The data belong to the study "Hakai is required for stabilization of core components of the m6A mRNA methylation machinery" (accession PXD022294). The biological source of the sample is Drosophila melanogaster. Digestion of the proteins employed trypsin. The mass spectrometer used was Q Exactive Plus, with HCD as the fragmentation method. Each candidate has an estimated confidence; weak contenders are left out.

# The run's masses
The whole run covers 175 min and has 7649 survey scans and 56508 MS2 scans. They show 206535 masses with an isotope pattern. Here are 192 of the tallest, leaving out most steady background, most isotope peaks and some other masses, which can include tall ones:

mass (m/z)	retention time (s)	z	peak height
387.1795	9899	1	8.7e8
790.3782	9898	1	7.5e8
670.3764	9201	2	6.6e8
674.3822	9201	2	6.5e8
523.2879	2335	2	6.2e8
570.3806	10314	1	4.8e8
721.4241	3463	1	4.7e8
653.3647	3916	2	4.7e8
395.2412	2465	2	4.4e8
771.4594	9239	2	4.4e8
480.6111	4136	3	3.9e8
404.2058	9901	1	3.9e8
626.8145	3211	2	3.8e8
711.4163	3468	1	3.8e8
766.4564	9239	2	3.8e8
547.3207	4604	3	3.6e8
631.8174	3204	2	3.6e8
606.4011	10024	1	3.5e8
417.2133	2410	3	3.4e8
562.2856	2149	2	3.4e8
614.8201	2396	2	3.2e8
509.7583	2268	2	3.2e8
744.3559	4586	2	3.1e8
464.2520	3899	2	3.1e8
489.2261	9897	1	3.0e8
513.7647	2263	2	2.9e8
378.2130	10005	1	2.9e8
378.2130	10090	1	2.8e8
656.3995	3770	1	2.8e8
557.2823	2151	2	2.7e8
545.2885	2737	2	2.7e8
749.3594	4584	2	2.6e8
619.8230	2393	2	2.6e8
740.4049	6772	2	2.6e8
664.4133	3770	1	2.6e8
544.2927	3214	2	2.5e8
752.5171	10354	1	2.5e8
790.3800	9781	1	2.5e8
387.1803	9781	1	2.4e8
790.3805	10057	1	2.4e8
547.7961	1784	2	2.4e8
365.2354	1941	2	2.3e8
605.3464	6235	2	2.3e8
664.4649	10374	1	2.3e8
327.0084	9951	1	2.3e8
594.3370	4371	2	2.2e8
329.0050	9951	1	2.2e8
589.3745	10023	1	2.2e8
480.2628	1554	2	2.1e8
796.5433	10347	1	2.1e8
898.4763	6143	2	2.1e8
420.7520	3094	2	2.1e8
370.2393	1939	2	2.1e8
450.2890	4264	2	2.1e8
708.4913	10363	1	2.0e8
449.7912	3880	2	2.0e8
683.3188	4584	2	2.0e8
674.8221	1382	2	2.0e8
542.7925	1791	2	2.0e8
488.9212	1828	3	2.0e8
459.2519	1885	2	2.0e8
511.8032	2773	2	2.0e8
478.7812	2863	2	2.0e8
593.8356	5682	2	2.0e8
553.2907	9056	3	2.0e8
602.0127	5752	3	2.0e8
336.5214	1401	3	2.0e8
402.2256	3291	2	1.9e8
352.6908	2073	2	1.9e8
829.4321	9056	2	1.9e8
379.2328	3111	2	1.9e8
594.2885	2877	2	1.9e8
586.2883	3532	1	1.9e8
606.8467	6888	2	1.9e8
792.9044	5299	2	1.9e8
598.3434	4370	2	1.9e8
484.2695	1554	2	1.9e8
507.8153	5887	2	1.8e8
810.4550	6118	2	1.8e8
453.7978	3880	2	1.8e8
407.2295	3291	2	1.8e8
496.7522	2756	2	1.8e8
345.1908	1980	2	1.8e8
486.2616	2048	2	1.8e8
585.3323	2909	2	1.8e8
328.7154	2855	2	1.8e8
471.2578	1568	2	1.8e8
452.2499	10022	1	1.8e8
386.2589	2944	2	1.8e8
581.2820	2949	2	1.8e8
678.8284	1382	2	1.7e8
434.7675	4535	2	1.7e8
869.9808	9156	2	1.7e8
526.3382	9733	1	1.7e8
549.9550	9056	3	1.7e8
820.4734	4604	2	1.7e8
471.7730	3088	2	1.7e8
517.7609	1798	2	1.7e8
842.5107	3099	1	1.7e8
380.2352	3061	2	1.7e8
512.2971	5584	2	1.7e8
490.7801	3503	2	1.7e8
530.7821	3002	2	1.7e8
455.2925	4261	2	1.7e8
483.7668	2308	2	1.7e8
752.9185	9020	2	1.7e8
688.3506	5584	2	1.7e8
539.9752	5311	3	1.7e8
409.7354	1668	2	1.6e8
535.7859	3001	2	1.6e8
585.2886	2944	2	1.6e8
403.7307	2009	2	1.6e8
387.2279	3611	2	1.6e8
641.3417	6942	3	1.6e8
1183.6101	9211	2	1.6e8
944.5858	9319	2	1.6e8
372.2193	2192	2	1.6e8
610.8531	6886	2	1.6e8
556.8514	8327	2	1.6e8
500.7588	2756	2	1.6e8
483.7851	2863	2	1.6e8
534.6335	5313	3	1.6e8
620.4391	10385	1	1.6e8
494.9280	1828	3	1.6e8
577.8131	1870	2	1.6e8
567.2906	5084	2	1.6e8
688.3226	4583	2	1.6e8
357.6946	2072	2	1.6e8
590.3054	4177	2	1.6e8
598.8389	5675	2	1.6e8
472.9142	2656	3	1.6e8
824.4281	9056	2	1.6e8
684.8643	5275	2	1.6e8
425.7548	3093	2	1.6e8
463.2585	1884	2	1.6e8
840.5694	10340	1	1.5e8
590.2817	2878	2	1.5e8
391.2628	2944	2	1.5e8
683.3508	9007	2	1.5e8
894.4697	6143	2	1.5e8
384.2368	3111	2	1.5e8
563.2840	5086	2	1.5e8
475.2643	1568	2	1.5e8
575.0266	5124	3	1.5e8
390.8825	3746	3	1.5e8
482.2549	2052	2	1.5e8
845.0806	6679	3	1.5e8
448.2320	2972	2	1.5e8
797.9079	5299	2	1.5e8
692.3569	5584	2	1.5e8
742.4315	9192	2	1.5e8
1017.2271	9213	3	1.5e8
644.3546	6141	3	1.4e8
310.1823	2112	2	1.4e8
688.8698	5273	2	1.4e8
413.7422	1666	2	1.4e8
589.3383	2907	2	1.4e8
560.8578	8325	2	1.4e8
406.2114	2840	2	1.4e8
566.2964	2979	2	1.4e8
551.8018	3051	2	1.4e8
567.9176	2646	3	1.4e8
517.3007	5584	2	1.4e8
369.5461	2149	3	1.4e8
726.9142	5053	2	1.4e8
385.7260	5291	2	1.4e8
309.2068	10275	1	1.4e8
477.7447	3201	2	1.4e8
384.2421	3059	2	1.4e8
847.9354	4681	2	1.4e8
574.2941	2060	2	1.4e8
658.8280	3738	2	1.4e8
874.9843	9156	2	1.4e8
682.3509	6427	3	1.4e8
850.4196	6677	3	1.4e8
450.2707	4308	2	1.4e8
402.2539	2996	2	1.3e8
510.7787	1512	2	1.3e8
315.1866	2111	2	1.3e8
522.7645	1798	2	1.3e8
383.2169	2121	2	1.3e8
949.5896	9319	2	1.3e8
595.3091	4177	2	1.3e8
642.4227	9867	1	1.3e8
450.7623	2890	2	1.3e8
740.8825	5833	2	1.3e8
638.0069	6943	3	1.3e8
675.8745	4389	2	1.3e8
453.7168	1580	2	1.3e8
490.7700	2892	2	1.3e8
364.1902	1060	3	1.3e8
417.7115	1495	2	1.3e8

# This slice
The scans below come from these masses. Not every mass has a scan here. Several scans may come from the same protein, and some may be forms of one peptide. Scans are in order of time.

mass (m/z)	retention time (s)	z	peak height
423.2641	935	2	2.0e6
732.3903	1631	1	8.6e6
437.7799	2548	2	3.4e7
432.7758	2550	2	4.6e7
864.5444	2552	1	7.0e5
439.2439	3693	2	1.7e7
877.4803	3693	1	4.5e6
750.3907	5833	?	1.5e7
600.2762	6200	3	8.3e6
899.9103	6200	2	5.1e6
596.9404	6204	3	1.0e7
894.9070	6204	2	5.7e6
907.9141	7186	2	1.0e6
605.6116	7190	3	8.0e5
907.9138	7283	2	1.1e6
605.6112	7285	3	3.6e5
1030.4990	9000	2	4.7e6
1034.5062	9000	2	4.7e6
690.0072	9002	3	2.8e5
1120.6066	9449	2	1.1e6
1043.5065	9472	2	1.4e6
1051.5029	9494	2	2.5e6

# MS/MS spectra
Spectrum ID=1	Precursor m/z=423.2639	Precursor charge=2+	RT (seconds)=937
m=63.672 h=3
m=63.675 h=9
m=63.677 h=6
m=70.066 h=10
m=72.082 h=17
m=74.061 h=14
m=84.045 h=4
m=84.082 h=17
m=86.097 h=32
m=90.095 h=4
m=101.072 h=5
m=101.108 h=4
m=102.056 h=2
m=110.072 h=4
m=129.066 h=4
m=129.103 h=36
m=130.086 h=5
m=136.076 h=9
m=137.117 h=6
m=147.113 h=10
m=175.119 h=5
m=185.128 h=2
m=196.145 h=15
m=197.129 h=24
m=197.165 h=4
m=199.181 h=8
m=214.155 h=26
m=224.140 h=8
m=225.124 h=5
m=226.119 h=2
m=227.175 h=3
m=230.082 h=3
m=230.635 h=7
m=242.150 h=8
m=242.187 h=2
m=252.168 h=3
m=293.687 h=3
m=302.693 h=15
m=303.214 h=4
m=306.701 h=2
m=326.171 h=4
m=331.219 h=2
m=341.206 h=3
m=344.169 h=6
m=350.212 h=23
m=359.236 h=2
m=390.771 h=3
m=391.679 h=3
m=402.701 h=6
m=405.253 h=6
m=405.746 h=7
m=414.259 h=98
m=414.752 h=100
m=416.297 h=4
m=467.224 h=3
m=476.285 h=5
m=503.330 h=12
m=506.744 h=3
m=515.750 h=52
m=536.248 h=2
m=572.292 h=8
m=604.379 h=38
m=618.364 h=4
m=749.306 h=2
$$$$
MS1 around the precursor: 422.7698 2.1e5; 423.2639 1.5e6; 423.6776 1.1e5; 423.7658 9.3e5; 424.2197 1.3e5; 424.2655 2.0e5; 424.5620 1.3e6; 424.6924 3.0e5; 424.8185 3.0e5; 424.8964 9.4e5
First choice: QITSLRK, fairly high
Fragment matches: 74.061: Imm-T, 84.045: Imm-Q-NH3, 84.082: Imm-K-NH3, 86.097: Imm-L/I, 101.072: a1+, 101.108: Imm-K, 129.103: y1-H2O+, 130.086: y1-NH3+, 147.113: y1+, 214.155: a2+, 224.140: b2-H2O+, 225.124: b2-NH3+, 242.150: b2+, 252.168: y4++, 293.687: y5-H2O++, 302.693: y5++, 303.214: y2+, 326.171: b3-NH3+, 341.206: b6-H2O++, 350.212: b6++, 359.236: y6++, 414.259: prec-H2O++, 414.752: prec-NH3++, 416.297: y3+, 503.330: y4+, 604.379: y5+

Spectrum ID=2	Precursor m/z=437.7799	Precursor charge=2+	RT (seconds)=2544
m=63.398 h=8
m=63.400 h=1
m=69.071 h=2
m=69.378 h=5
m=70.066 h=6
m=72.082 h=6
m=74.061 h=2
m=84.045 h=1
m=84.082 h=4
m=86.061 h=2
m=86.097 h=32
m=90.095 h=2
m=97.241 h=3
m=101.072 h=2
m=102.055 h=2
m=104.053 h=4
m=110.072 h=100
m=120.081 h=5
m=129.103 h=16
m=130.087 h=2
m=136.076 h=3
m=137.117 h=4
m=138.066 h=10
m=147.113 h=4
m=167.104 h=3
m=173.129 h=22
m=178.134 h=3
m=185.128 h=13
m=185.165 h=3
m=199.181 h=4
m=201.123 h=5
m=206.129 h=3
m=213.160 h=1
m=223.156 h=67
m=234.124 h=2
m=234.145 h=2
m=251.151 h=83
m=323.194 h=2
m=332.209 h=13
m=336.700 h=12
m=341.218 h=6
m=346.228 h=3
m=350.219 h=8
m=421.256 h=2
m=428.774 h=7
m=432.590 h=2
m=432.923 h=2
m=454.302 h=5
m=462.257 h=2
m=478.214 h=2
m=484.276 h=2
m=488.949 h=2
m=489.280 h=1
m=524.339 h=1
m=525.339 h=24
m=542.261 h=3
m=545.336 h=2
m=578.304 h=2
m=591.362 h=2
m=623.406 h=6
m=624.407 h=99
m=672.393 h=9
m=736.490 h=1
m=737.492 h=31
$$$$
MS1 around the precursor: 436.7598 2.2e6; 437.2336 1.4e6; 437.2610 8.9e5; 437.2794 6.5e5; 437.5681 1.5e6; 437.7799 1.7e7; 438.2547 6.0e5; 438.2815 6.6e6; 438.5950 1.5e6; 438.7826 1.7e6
First choice: HLVALGVR(+10), high
Fragment matches: 72.082: Imm-V, 86.097: Imm-L/I, 110.072: Imm-H, 185.128: y1+, 185.165: internal-LV-CO, 213.160: internal-LV, 223.156: a2+, 251.151: b2+, 332.209: b3-H2O+, 341.218: y3+, 350.219: b3+, 421.256: b4+, 428.774: prec-H2O++, 454.302: y4+, 525.339: y5+, 591.362: b6+, 624.407: y6+, 737.492: y7+

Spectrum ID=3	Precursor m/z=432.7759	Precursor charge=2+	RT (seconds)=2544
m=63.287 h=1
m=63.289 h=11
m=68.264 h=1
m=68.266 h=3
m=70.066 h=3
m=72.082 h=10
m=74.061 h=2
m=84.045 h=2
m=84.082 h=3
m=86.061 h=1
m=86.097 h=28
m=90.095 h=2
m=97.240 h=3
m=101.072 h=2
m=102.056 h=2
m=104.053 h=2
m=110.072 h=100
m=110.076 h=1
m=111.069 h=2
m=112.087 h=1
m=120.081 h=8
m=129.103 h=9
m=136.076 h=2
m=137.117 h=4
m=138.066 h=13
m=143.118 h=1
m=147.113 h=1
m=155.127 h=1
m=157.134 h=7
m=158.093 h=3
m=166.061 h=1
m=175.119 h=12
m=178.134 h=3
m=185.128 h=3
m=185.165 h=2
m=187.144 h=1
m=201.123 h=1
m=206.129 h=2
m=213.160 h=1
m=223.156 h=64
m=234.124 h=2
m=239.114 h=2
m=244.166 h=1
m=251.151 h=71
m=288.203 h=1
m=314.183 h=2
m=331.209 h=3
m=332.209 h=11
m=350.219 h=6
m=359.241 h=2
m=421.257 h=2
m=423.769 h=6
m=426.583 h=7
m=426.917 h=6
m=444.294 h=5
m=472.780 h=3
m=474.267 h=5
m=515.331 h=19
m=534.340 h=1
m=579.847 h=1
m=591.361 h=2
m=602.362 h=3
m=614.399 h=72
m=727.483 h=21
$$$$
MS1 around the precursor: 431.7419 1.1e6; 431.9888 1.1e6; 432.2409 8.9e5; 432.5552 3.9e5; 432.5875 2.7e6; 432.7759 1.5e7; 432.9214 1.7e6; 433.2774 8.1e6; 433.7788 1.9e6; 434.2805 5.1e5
Relative to scan 2, the neutral mass is about 10.01 Da lighter. Recurring here: that scan's b2+, b3+, b4+ and b6+. Shifted by that mass: scan 2's y1+ to 175.119, y3+ to 331.209, y4+ to 444.294, y5+ to 515.331, y6+ to 614.399.
First choice: HLVALGVR, high
Fragment matches: 72.082: Imm-V, 86.097: Imm-L/I, 110.072: Imm-H, 112.087: Imm-R-NH3, 157.134: internal-AL-CO, 158.093: y1-NH3+, 175.119: y1+, 185.128: internal-AL, 185.165: internal-LV-CO, 213.160: internal-LV, 223.156: a2+, 251.151: b2+, 314.183: y3-NH3+, 331.209: y3+, 332.209: b3-H2O+, 350.219: b3+, 421.257: b4+, 423.769: prec-H2O++, 444.294: y4+, 515.331: y5+, 534.340: b5+, 591.361: b6+, 614.399: y6+, 727.483: y7+

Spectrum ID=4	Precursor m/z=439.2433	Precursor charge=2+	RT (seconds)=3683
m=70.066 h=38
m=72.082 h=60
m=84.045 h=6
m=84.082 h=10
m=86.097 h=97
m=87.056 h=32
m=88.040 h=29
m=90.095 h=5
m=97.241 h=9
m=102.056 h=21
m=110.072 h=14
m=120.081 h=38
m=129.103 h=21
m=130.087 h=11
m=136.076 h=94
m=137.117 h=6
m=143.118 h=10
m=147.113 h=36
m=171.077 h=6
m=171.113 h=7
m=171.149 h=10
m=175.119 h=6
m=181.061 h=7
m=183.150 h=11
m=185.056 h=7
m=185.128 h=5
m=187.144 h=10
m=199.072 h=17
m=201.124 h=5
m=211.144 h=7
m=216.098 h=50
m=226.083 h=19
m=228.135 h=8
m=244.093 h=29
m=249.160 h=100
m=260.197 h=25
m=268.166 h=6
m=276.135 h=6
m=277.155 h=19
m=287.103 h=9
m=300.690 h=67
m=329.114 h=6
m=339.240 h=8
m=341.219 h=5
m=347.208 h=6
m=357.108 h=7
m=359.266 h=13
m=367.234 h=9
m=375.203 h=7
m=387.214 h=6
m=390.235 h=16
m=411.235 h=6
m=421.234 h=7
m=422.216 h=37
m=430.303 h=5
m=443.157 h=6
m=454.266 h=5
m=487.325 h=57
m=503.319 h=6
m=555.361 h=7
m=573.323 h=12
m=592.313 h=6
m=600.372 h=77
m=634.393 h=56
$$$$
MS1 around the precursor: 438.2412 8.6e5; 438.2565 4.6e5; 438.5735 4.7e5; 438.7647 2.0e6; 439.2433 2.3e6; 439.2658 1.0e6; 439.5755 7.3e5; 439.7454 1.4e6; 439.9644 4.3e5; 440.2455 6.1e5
First choice: NEFGAVLK, high
Fragment matches: 72.082: Imm-V, 84.045: Imm-E-H2O, 84.082: Imm-K-NH3, 86.097: Imm-L/I, 87.056: a1+, 102.056: Imm-E, 120.081: Imm-F, 129.103: y1-H2O+, 130.087: y1-NH3+, 147.113: y1+, 216.098: a2+, 226.083: b2-H2O+, 228.135: internal-GAV, 244.093: b2+, 260.197: y2+, 276.135: internal-FGA, 341.219: internal-GAVL, 359.266: y3+, 375.203: internal-FGAV, 430.303: y4+, 487.325: y5+, 634.393: y6+

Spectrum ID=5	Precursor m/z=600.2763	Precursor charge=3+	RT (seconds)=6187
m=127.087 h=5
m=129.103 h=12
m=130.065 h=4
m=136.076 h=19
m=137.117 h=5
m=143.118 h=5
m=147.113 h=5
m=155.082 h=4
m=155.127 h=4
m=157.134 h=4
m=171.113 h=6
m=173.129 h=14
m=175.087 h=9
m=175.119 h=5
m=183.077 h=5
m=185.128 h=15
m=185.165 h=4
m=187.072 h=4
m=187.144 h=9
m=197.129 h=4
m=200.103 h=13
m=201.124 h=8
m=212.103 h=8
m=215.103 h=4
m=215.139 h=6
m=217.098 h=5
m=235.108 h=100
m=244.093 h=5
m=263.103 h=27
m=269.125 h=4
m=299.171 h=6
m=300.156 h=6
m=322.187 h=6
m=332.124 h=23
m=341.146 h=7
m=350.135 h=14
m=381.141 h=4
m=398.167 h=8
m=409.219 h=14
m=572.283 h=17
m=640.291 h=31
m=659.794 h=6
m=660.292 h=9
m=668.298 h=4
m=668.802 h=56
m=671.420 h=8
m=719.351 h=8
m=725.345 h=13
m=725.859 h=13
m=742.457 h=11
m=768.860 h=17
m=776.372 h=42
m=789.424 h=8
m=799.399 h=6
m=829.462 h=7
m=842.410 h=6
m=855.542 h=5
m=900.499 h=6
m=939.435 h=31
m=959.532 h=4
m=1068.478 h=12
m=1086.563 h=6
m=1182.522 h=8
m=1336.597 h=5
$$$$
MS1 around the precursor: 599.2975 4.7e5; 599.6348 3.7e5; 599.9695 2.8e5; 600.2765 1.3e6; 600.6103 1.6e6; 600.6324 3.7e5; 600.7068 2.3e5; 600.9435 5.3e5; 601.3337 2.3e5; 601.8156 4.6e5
First choice: DFSLGPNEYGFYSHR(+10), high
Fragment matches: 127.087: internal-GP-CO, 136.076: Imm-Y, 143.118: internal-LG-CO, 155.082: internal-GP, 171.113: internal-LG, 173.129: internal-SL-CO, 185.128: y1+, 201.124: internal-SL, 212.103: internal-PN, 235.108: a2+, 244.093: internal-NE, 263.103: b2+, 269.125: internal-GPN, 322.187: y2+, 332.124: b3-H2O+, 341.146: internal-PNE, 350.135: b3+, 398.167: internal-GPNE, 409.219: y3+, 572.283: y4+, 640.291: y10++, 659.794: y11-H2O++, 660.292: y11-NH3++, 668.802: y11++, 719.351: y5+, 725.345: y12++, 768.860: y13++, 776.372: y6+, 939.435: y7+, 1068.478: y8+, 1182.522: y9+, 1336.597: y11+

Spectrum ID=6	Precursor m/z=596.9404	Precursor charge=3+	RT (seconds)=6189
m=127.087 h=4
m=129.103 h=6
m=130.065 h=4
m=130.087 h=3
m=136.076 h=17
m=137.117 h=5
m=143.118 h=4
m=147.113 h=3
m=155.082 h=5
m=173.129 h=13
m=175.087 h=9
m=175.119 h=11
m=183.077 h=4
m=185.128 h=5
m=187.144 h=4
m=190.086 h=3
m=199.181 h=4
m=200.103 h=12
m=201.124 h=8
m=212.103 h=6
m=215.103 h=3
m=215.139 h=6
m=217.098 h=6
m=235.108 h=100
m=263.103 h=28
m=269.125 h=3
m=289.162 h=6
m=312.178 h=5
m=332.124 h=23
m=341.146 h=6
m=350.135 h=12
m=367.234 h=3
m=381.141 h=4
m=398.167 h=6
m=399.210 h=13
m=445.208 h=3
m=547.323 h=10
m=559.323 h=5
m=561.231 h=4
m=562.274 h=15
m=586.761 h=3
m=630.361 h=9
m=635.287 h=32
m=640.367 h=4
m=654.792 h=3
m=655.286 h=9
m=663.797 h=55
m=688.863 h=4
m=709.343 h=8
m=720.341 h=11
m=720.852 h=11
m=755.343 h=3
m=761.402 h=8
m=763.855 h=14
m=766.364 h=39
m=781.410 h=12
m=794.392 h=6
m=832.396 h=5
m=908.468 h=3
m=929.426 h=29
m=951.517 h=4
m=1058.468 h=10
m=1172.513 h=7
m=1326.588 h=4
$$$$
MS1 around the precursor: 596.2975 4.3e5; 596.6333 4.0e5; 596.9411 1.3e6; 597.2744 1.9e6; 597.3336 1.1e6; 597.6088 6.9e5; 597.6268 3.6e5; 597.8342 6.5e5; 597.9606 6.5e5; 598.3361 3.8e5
Against scan 5, this peptide measures about 10.01 Da lighter. The peaks in common include scan 5's b2+ and b3+. Moved by the same mass: scan 5's y1+ to 175.119, y2+ to 312.178, y3+ to 399.210, y4+ to 562.274, y5+ to 709.343.
First choice: DFSLGPNEYGFYSHR, high
Fragment matches: 127.087: internal-GP-CO, 136.076: Imm-Y, 155.082: internal-GP, 173.129: internal-SL-CO, 175.119: y1+, 201.124: internal-SL, 212.103: internal-PN, 235.108: a2+, 263.103: b2+, 269.125: internal-GPN, 312.178: y2+, 332.124: b3-H2O+, 341.146: internal-PNE, 350.135: b3+, 398.167: internal-GPNE, 399.210: y3+, 445.208: b4-H2O+, 561.231: internal-PNEYG, 562.274: y4+, 586.761: y9++, 635.287: y10++, 654.792: y11-H2O++, 655.286: y11-NH3++, 663.797: y11++, 709.343: y5+, 720.341: y12++, 755.343: y13-NH3++, 763.855: y13++, 766.364: y6+, 929.426: y7+, 1058.468: y8+, 1172.513: y9+, 1326.588: y11+

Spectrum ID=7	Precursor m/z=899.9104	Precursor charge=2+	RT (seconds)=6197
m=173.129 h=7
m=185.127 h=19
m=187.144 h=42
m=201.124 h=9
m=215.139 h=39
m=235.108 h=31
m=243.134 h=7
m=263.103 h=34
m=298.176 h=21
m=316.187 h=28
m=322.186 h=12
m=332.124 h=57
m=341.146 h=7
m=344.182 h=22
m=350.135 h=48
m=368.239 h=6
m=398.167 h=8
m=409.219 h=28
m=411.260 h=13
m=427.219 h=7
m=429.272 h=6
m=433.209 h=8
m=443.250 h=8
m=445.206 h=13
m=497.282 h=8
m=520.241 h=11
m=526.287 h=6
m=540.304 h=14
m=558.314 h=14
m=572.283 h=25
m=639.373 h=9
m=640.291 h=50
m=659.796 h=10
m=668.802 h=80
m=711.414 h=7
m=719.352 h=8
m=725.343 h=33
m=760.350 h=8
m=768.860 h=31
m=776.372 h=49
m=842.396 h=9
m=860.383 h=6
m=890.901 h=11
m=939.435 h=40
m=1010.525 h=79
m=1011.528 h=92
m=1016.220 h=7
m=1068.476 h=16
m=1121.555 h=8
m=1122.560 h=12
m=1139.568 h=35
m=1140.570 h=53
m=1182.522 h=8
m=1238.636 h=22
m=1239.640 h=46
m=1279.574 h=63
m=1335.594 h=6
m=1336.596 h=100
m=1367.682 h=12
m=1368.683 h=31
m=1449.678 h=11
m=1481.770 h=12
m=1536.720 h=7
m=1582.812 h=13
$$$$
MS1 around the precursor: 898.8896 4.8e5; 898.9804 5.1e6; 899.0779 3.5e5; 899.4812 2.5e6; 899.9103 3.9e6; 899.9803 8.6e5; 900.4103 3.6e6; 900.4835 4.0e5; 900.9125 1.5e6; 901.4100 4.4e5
Same neutral mass as scan 5, at another charge and at about the same time. Recurring here: scan 5's y7+, y8+, y9+, y10++, y11+, y11++, y12++ and y13++.
First choice: DFSLGPNEYGFYSHR(+10), high
Fragment matches: 173.129: internal-SL-CO, 185.127: y1+, 201.124: internal-SL, 235.108: a2+, 263.103: b2+, 322.186: y2+, 332.124: b3-H2O+, 341.146: internal-PNE, 350.135: b3+, 398.167: internal-GPNE, 409.219: y3+, 445.206: b4-H2O+, 520.241: b5+, 572.283: y4+, 640.291: y10++, 659.796: y11-H2O++, 668.802: y11++, 719.352: y5+, 725.343: y12++, 760.350: y13-NH3++, 768.860: y13++, 776.372: y6+, 842.396: y14++, 860.383: b8+, 890.901: prec-H2O++, 939.435: y7+, 1068.476: y8+, 1182.522: y9+, 1279.574: y10+, 1336.596: y11+, 1449.678: y12+, 1536.720: y13+

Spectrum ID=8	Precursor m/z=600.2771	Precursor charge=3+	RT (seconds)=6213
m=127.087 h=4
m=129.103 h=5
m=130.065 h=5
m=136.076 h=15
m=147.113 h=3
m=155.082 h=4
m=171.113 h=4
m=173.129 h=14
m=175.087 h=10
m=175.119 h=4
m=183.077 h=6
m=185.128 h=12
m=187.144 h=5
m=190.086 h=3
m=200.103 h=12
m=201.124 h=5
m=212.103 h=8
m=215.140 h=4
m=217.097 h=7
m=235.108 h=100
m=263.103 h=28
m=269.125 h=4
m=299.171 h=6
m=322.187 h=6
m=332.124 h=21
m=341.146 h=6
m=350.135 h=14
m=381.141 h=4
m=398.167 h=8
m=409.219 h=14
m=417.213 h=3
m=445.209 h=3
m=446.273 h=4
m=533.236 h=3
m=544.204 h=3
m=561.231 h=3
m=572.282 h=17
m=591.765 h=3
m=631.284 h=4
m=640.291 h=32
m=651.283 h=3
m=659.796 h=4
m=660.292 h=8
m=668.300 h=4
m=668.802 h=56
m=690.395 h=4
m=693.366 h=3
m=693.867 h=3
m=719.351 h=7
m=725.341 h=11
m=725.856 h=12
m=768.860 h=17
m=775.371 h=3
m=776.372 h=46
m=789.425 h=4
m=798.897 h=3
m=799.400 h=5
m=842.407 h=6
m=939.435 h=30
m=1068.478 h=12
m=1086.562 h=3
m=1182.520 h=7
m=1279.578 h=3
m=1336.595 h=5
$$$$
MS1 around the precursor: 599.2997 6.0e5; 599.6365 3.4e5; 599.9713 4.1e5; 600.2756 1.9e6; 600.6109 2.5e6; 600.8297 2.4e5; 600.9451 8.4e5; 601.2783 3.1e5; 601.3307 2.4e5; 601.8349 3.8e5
Same precursor as scan 5 and at about the same time. Recurring here: that scan's y7+, y8+, y9+, y10++, y11+, y11++, y12++ and y13++.
First choice: DFSLGPNEYGFYSHR(+10), high
Fragment matches: 127.087: internal-GP-CO, 136.076: Imm-Y, 155.082: internal-GP, 171.113: internal-LG, 173.129: internal-SL-CO, 185.128: y1+, 201.124: internal-SL, 212.103: internal-PN, 235.108: a2+, 263.103: b2+, 269.125: internal-GPN, 322.187: y2+, 332.124: b3-H2O+, 341.146: internal-PNE, 350.135: b3+, 398.167: internal-GPNE, 409.219: y3+, 445.209: b4-H2O+, 561.231: internal-PNEYG, 572.282: y4+, 591.765: y9++, 631.284: y10-H2O++, 640.291: y10++, 659.796: y11-H2O++, 660.292: y11-NH3++, 668.802: y11++, 719.351: y5+, 725.341: y12++, 768.860: y13++, 776.372: y6+, 939.435: y7+, 1068.478: y8+, 1182.520: y9+, 1279.578: y10+, 1336.595: y11+

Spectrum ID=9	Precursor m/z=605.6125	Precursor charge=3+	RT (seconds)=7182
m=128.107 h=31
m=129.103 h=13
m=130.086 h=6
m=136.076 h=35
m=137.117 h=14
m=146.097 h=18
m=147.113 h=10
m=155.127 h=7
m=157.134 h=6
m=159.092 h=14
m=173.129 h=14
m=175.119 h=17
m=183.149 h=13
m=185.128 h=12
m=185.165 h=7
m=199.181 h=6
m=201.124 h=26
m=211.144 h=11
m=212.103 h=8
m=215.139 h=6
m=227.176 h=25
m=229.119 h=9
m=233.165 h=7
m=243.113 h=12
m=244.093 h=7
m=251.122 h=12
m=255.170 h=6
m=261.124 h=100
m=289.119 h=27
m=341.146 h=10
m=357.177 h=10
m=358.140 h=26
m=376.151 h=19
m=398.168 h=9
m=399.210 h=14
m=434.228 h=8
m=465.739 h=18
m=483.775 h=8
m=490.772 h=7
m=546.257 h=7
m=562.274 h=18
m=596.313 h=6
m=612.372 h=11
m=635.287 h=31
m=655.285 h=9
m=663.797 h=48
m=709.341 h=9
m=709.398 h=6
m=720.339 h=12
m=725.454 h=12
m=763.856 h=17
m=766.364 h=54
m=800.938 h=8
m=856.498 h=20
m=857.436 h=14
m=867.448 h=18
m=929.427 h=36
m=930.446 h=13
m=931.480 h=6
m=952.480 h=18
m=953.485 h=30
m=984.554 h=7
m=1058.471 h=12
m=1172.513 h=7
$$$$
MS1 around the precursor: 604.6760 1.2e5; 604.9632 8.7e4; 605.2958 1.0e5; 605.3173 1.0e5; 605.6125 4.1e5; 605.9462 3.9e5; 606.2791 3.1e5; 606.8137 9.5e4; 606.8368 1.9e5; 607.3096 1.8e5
Compared with scan 6, the neutral mass is about 26.02 Da heavier. Recurring here: scan 6's y6+, y7+, y8+, y9+, y10++, y11++, y12++ and y13++. Moved by the same mass: scan 6's b2+ to 289.119, b3+ to 376.151.
First choice: (+26)-DFSLGPNEYGFYSHR, fairly high
Fragment matches: 136.076: Imm-Y, 173.129: internal-SL-CO, 175.119: y1+, 201.124: internal-SL, 212.103: internal-PN, 244.093: internal-NE, 261.124: a2+, 289.119: b2+, 341.146: internal-PNE, 358.140: b3-H2O+, 376.151: b3+, 398.168: internal-GPNE, 399.210: y3+, 546.257: b5+, 562.274: y4+, 635.287: y10++, 655.285: y11-NH3++, 663.797: y11++, 709.341: y5+, 720.339: y12++, 763.856: y13++, 766.364: y6+, 929.427: y7+, 1058.471: y8+, 1172.513: y9+

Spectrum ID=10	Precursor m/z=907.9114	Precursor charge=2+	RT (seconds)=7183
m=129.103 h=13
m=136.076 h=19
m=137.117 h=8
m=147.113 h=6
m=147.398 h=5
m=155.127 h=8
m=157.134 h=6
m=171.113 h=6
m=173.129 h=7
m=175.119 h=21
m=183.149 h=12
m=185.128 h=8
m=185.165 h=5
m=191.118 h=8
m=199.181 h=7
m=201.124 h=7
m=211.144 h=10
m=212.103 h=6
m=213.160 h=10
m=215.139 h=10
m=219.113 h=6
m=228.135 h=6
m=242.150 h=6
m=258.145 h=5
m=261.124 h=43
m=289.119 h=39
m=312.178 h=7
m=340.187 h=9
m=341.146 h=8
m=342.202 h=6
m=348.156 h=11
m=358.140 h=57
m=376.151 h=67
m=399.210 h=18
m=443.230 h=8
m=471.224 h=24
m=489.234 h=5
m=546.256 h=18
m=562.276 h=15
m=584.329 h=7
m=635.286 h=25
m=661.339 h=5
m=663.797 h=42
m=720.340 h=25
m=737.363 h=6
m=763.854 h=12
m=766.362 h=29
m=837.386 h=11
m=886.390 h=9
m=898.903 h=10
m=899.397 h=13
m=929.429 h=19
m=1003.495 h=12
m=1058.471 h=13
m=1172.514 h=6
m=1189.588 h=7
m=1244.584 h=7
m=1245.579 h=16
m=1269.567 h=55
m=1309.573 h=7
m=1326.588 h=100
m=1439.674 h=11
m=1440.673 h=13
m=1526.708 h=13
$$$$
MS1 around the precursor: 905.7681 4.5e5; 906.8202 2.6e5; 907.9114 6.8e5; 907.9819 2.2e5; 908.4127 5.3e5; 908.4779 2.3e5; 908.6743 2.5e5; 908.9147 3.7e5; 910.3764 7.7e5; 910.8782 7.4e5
Same neutral mass as scan 9, in a different charge state and at about the same time. Recurring here: scan 9's y6+, y7+, y8+, y9+, y10++, y11++, y12++ and y13++.
First choice: (+26)-DFSLGPNEYGFYSHR, fairly high
Fragment matches: 136.076: Imm-Y, 171.113: internal-LG, 173.129: internal-SL-CO, 175.119: y1+, 201.124: internal-SL, 212.103: internal-PN, 258.145: internal-SLG, 261.124: a2+, 289.119: b2+, 312.178: y2+, 341.146: internal-PNE, 348.156: a3+, 358.140: b3-H2O+, 376.151: b3+, 399.210: y3+, 471.224: b4-H2O+, 489.234: b4+, 546.256: b5+, 562.276: y4+, 635.286: y10++, 663.797: y11++, 720.340: y12++, 763.854: y13++, 766.362: y6+, 837.386: y14++, 886.390: b8+, 898.903: prec-H2O++, 899.397: prec-NH3++, 929.429: y7+, 1058.471: y8+, 1172.514: y9+, 1269.567: y10+, 1326.588: y11+, 1439.674: y12+, 1440.673: y12+ isotope, 1526.708: y13+

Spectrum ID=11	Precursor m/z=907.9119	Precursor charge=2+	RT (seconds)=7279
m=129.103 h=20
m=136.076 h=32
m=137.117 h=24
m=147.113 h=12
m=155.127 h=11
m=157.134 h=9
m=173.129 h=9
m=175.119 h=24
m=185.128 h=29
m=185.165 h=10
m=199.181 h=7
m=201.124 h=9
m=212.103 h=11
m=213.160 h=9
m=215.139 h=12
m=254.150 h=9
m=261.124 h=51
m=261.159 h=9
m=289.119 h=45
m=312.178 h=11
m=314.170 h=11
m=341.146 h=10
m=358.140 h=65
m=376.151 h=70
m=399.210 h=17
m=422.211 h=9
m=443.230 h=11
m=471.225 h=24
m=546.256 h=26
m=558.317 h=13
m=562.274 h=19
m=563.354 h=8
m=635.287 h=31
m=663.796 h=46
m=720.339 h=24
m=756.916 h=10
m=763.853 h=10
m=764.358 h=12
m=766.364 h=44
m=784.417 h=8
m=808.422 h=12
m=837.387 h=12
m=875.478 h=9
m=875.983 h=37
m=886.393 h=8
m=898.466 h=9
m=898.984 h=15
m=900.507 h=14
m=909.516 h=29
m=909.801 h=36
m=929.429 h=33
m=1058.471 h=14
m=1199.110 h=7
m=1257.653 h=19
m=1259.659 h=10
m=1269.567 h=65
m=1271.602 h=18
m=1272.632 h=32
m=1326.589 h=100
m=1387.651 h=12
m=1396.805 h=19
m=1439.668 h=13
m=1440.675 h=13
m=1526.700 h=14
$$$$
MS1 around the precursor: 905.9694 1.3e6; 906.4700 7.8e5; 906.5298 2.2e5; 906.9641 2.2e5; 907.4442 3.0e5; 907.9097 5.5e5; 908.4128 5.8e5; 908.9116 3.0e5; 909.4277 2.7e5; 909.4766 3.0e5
The same precursor as scan 10, but 2 min later. Recurring here: scan 10's y10++, y11+, y11++, y12+, y12++, y13+, y13++ and y14++.
First choice: (+26)-DFSLGPNEYGFYSHR, fairly high
Fragment matches: 136.076: Imm-Y, 173.129: internal-SL-CO, 175.119: y1+, 201.124: internal-SL, 212.103: internal-PN, 261.124: a2+, 289.119: b2+, 312.178: y2+, 341.146: internal-PNE, 358.140: b3-H2O+, 376.151: b3+, 399.210: y3+, 471.225: b4-H2O+, 546.256: b5+, 562.274: y4+, 635.287: y10++, 663.796: y11++, 720.339: y12++, 763.853: y13++, 764.358: y13++ isotope, 766.364: y6+, 837.387: y14++, 886.393: b8+, 929.429: y7+, 1058.471: y8+, 1269.567: y10+, 1326.589: y11+, 1439.668: y12+, 1440.675: y12+ isotope, 1526.700: y13+

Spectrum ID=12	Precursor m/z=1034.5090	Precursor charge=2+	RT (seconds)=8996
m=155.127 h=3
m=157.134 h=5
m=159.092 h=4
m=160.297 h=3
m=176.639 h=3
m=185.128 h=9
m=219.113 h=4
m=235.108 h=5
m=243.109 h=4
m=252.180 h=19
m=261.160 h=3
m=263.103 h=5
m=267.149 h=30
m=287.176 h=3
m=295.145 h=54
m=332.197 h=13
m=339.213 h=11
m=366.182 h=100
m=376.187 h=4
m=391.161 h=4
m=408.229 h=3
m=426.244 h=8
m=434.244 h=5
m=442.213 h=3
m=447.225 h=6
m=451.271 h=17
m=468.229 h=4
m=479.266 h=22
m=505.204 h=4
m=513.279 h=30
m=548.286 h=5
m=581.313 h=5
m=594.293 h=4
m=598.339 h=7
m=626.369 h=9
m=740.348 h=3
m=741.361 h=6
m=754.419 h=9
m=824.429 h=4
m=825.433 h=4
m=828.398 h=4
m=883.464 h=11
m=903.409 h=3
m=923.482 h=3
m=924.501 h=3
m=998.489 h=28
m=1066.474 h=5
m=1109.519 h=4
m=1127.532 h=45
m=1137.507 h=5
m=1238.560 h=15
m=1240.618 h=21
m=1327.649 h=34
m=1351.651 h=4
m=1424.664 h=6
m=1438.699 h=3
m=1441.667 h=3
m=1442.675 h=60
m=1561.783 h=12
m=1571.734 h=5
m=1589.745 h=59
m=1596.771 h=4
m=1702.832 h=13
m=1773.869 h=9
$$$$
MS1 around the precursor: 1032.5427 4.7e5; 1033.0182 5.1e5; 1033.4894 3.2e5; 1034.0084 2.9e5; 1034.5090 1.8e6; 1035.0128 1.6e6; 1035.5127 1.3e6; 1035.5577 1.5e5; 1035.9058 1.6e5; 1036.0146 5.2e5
First choice: FFALFDSLEDEQISSSPK(+8), high
Fragment matches: 155.127: y1+, 157.134: internal-AL-CO, 185.128: internal-AL, 219.113: internal-FA, 235.108: internal-FD-CO, 252.180: y2+, 261.160: internal-LF, 263.103: internal-FD, 267.149: a2+, 295.145: b2+, 332.197: internal-FAL, 339.213: y3+, 366.182: b3+, 376.187: internal-LFD, 408.229: y4-H2O+, 426.244: y4+, 447.225: internal-ALFD, 451.271: a4+, 479.266: b4+, 513.279: y5+, 741.361: b6+, 754.419: y7+, 828.398: b7+, 883.464: y8+, 998.489: y9+, 1109.519: y10-H2O+, 1127.532: y10+, 1240.618: y11+, 1327.649: y12+, 1571.734: y14-H2O+, 1589.745: y14+, 1702.832: y15+, 1773.869: y16+

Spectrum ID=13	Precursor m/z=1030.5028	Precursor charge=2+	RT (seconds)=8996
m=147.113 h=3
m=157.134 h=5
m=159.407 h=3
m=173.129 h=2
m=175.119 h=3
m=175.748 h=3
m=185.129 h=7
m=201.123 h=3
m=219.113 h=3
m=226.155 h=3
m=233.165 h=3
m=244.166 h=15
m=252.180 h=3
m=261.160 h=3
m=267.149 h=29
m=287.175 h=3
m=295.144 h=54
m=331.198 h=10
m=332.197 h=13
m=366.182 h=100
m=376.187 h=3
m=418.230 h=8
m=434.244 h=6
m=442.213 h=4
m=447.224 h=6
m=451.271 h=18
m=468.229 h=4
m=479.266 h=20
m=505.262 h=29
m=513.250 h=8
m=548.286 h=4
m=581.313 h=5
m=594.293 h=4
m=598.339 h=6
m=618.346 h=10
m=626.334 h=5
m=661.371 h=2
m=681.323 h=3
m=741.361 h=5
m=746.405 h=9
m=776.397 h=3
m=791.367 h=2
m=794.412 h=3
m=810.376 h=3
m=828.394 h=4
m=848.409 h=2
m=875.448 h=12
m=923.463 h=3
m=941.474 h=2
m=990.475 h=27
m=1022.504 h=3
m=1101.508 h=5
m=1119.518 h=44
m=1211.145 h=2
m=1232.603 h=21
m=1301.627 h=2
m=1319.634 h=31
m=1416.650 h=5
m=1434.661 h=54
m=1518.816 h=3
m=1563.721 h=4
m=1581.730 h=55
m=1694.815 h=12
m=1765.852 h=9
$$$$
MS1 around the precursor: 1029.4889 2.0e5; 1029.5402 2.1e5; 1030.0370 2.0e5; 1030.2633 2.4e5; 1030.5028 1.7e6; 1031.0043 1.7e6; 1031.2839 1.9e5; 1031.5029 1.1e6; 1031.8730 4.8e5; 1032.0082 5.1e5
Against scan 12, this peptide measures about 8.01 Da lighter. The peaks in common include scan 12's b2+, b3+, b4+, b6+ and b7+. Shifted by that mass: scan 12's y1+ to 147.113, y2+ to 244.166, y3+ to 331.198, y4+ to 418.230, y5+ to 505.262.
First choice: FFALFDSLEDEQISSSPK, high
Fragment matches: 147.113: y1+, 157.134: internal-AL-CO, 173.129: internal-SL-CO, 185.129: internal-AL, 201.123: internal-SL, 219.113: internal-FA, 226.155: y2-H2O+, 233.165: internal-LF-CO, 244.166: y2+, 261.160: internal-LF, 267.149: a2+, 295.144: b2+, 331.198: y3+, 332.197: internal-FAL, 366.182: b3+, 376.187: internal-LFD, 418.230: y4+, 447.224: internal-ALFD, 451.271: a4+, 479.266: b4+, 505.262: y5+, 598.339: a5+, 618.346: y6+, 626.334: b5+, 741.361: b6+, 746.405: y7+, 791.367: y14++, 810.376: b7-H2O+, 828.394: b7+, 875.448: y8+, 923.463: b8-H2O+, 941.474: b8+, 990.475: y9+, 1101.508: y10-H2O+, 1119.518: y10+, 1232.603: y11+, 1301.627: y12-H2O+, 1319.634: y12+, 1416.650: y13-H2O+, 1434.661: y13+, 1563.721: y14-H2O+, 1581.730: y14+, 1694.815: y15+, 1765.852: y16+

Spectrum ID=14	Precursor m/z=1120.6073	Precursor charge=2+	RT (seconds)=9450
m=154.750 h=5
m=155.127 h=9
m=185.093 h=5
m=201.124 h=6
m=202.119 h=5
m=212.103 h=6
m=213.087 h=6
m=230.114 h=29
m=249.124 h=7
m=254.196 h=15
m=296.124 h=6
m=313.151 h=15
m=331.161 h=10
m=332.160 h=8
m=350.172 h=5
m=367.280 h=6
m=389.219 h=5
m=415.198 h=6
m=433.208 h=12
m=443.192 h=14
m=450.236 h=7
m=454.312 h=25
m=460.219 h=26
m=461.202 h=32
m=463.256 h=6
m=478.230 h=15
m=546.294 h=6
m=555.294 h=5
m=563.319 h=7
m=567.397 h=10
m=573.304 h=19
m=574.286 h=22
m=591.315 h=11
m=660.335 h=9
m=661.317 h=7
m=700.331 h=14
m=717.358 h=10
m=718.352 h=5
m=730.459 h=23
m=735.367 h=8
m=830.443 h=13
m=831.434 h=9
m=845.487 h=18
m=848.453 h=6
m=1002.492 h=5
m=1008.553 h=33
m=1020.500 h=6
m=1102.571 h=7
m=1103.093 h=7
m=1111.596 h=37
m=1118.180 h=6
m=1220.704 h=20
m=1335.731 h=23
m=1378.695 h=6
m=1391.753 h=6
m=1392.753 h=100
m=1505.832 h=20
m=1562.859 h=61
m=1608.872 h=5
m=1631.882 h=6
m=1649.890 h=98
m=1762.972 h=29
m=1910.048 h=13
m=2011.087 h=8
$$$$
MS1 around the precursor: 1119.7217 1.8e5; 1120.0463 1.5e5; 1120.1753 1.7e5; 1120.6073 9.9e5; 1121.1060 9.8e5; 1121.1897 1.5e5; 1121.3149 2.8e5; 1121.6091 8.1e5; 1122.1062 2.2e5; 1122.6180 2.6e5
First choice: QTTFLSGLGDVLYDYLSIVK(+8), high
Fragment matches: 155.127: y1+, 201.124: internal-LS, 202.119: a2+, 212.103: b2-H2O+, 213.087: b2-NH3+, 230.114: b2+, 249.124: internal-TF, 254.196: y2+, 313.151: b3-H2O+, 331.161: b3+, 332.160: internal-TTF-H2O, 350.172: internal-TTF, 367.280: y3+, 450.236: a4+, 454.312: y4+, 460.219: b4-H2O+, 461.202: b4-NH3+, 463.256: internal-TTFL, 478.230: b4+, 563.319: a5+, 567.397: y5+, 573.304: b5-H2O+, 574.286: b5-NH3+, 591.315: b5+, 660.335: b6-H2O+, 661.317: b6-NH3+, 717.358: b7-H2O+, 730.459: y6+, 735.367: b7+, 830.443: b8-H2O+, 831.434: b8-NH3+, 845.487: y7+, 848.453: b8+, 1002.492: b10-H2O+, 1008.553: y8+, 1020.500: b10+, 1111.596: prec-H2O++, 1220.704: y10+, 1335.731: y11+, 1378.695: b13-NH3+, 1392.753: y12+, 1505.832: y13+, 1562.859: y14+, 1631.882: y15-H2O+, 1649.890: y15+, 1762.972: y16+, 1910.048: y17+, 2011.087: y18+

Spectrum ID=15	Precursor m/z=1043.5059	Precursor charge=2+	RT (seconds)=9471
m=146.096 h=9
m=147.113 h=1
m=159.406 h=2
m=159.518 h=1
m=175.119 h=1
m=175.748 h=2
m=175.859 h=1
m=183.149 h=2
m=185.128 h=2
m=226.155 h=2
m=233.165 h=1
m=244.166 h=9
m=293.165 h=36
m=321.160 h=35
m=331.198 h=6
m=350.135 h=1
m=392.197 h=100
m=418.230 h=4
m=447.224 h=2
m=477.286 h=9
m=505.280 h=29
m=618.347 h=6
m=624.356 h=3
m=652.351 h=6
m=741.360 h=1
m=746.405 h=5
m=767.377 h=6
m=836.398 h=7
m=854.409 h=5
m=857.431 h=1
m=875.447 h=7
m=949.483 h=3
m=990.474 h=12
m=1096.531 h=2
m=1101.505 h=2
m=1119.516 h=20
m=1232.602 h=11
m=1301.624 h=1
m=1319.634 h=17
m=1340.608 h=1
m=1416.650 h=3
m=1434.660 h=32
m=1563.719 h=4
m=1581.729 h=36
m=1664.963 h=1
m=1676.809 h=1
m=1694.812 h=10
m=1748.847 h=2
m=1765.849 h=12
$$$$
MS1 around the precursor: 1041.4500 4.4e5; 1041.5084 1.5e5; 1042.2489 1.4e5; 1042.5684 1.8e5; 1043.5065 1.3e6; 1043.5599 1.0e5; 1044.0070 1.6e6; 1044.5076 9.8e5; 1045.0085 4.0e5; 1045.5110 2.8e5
Compared with scan 13, the neutral mass is about 26.01 Da heavier. The peaks in common include that scan's y8+, y9+, y10+, y11+, y12+, y13+, y15+ and y16+. Shifted by that mass: scan 13's b2+ to 321.160, b3+ to 392.197, b4+ to 505.280, b5+ to 652.351, b6+ to 767.377.
First choice: (+26)-FFALFDSLEDEQISSSPK, fairly high
Fragment matches: 146.096: a1+, 147.113: y1+, 185.128: internal-AL, 226.155: y2-H2O+, 244.166: y2+, 293.165: a2+, 321.160: b2+, 331.198: y3+, 350.135: internal-FDS, 392.197: b3+, 418.230: y4+, 447.224: internal-ALFD, 477.286: a4+, 505.280: b4+, 618.347: y6+, 624.356: a5+, 652.351: b5+, 746.405: y7+, 767.377: b6+, 836.398: b7-H2O+, 854.409: b7+, 857.431: y8-H2O+, 875.447: y8+, 949.483: b8-H2O+, 990.474: y9+, 1096.531: b9+, 1101.505: y10-H2O+, 1119.516: y10+, 1232.602: y11+, 1301.624: y12-H2O+, 1319.634: y12+, 1340.608: b11+, 1416.650: y13-H2O+, 1434.660: y13+, 1676.809: y15-H2O+, 1694.812: y15+, 1765.849: y16+

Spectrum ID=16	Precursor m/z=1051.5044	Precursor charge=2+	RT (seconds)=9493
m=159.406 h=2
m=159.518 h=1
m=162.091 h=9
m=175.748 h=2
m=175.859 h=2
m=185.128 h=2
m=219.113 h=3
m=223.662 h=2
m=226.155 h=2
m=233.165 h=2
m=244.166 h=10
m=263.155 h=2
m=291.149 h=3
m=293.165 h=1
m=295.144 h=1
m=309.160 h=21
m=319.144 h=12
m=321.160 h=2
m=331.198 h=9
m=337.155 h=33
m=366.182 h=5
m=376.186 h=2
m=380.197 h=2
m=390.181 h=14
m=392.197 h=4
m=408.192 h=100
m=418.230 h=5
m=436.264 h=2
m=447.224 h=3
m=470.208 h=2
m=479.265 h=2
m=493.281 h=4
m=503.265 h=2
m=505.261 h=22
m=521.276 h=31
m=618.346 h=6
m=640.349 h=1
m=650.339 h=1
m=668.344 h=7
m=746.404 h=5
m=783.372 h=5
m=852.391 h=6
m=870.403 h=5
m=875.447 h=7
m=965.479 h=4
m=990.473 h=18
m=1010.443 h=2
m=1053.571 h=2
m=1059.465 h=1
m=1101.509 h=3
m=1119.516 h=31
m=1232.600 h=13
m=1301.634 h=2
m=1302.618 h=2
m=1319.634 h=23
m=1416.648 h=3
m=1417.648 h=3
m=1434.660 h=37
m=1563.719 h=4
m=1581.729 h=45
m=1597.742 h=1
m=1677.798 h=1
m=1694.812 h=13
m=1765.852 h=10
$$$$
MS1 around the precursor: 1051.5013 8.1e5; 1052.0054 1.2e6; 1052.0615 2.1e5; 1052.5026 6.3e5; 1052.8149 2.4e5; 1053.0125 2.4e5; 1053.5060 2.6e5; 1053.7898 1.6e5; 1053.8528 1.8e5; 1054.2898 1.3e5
First choice: (ac)-FFALFDSLEDEQISSSPK, low
Fragment matches: 162.091: a1+, 185.128: internal-AL, 219.113: internal-FA, 226.155: y2-H2O+, 244.166: y2+, 309.160: a2+, 319.144: b2-H2O+, 331.198: y3+, 337.155: b2+, 376.186: internal-LFD, 380.197: a3+, 390.181: b3-H2O+, 408.192: b3+, 418.230: y4+, 447.224: internal-ALFD, 479.265: internal-FALF, 493.281: a4+, 503.265: b4-H2O+, 505.261: y5+, 521.276: b4+, 618.346: y6+, 640.349: a5+, 650.339: b5-H2O+, 668.344: b5+, 746.404: y7+, 783.372: b6+, 852.391: b7-H2O+, 870.403: b7+, 875.447: y8+, 965.479: b8-H2O+, 990.473: y9+, 1101.509: y10-H2O+, 1119.516: y10+, 1232.600: y11+, 1301.634: y12-H2O+, 1302.618: y12-NH3+, 1319.634: y12+, 1416.648: y13-H2O+, 1417.648: y13-H2O+ isotope, 1434.660: y13+, 1563.719: y14-H2O+, 1581.729: y14+, 1597.742: b13+, 1677.798: y15-NH3+, 1694.812: y15+, 1765.852: y16+

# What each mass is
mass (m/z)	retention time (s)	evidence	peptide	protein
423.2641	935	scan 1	QITSLRK	CD98hc
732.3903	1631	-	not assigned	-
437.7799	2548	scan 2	HLVALGVR(+10)	CD98hc
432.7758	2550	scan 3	HLVALGVR	CD98hc
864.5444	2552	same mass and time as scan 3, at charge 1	HLVALGVR	CD98hc
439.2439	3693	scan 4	NEFGAVLK	CD98hc
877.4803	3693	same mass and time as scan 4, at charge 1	NEFGAVLK	CD98hc
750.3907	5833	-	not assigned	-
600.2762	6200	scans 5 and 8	DFSLGPNEYGFYSHR(+10)	CD98hc
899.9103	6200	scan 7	DFSLGPNEYGFYSHR(+10)	CD98hc
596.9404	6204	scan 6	DFSLGPNEYGFYSHR	CD98hc
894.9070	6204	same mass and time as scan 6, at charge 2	DFSLGPNEYGFYSHR	CD98hc
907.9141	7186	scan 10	(+26)-DFSLGPNEYGFYSHR	CD98hc
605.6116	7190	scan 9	(+26)-DFSLGPNEYGFYSHR	CD98hc
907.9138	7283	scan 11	(+26)-DFSLGPNEYGFYSHR	CD98hc
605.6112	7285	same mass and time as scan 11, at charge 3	(+26)-DFSLGPNEYGFYSHR	CD98hc
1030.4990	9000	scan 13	FFALFDSLEDEQISSSPK	CD98hc
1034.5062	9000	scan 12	FFALFDSLEDEQISSSPK(+8)	CD98hc
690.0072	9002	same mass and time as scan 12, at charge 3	FFALFDSLEDEQISSSPK(+8)	CD98hc
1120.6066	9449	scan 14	QTTFLSGLGDVLYDYLSIVK(+8)	CD98hc
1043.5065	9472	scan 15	(+26)-FFALFDSLEDEQISSSPK	CD98hc
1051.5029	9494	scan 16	(ac)-FFALFDSLEDEQISSSPK (only a guess)	CD98hc, if the peptide is right

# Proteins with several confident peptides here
- Scans 1, 2, 3, 4, 5, 6, 7, 8, 9, 10, 11, 12, 13, 14 and 15: 6 peptides of alpha-glucosidase (CD98hc, A0A0B4KGE4). These scans cover residues 327-342, 351-403 and 520-526 of its 629 residues. Scan 16 may belong here too.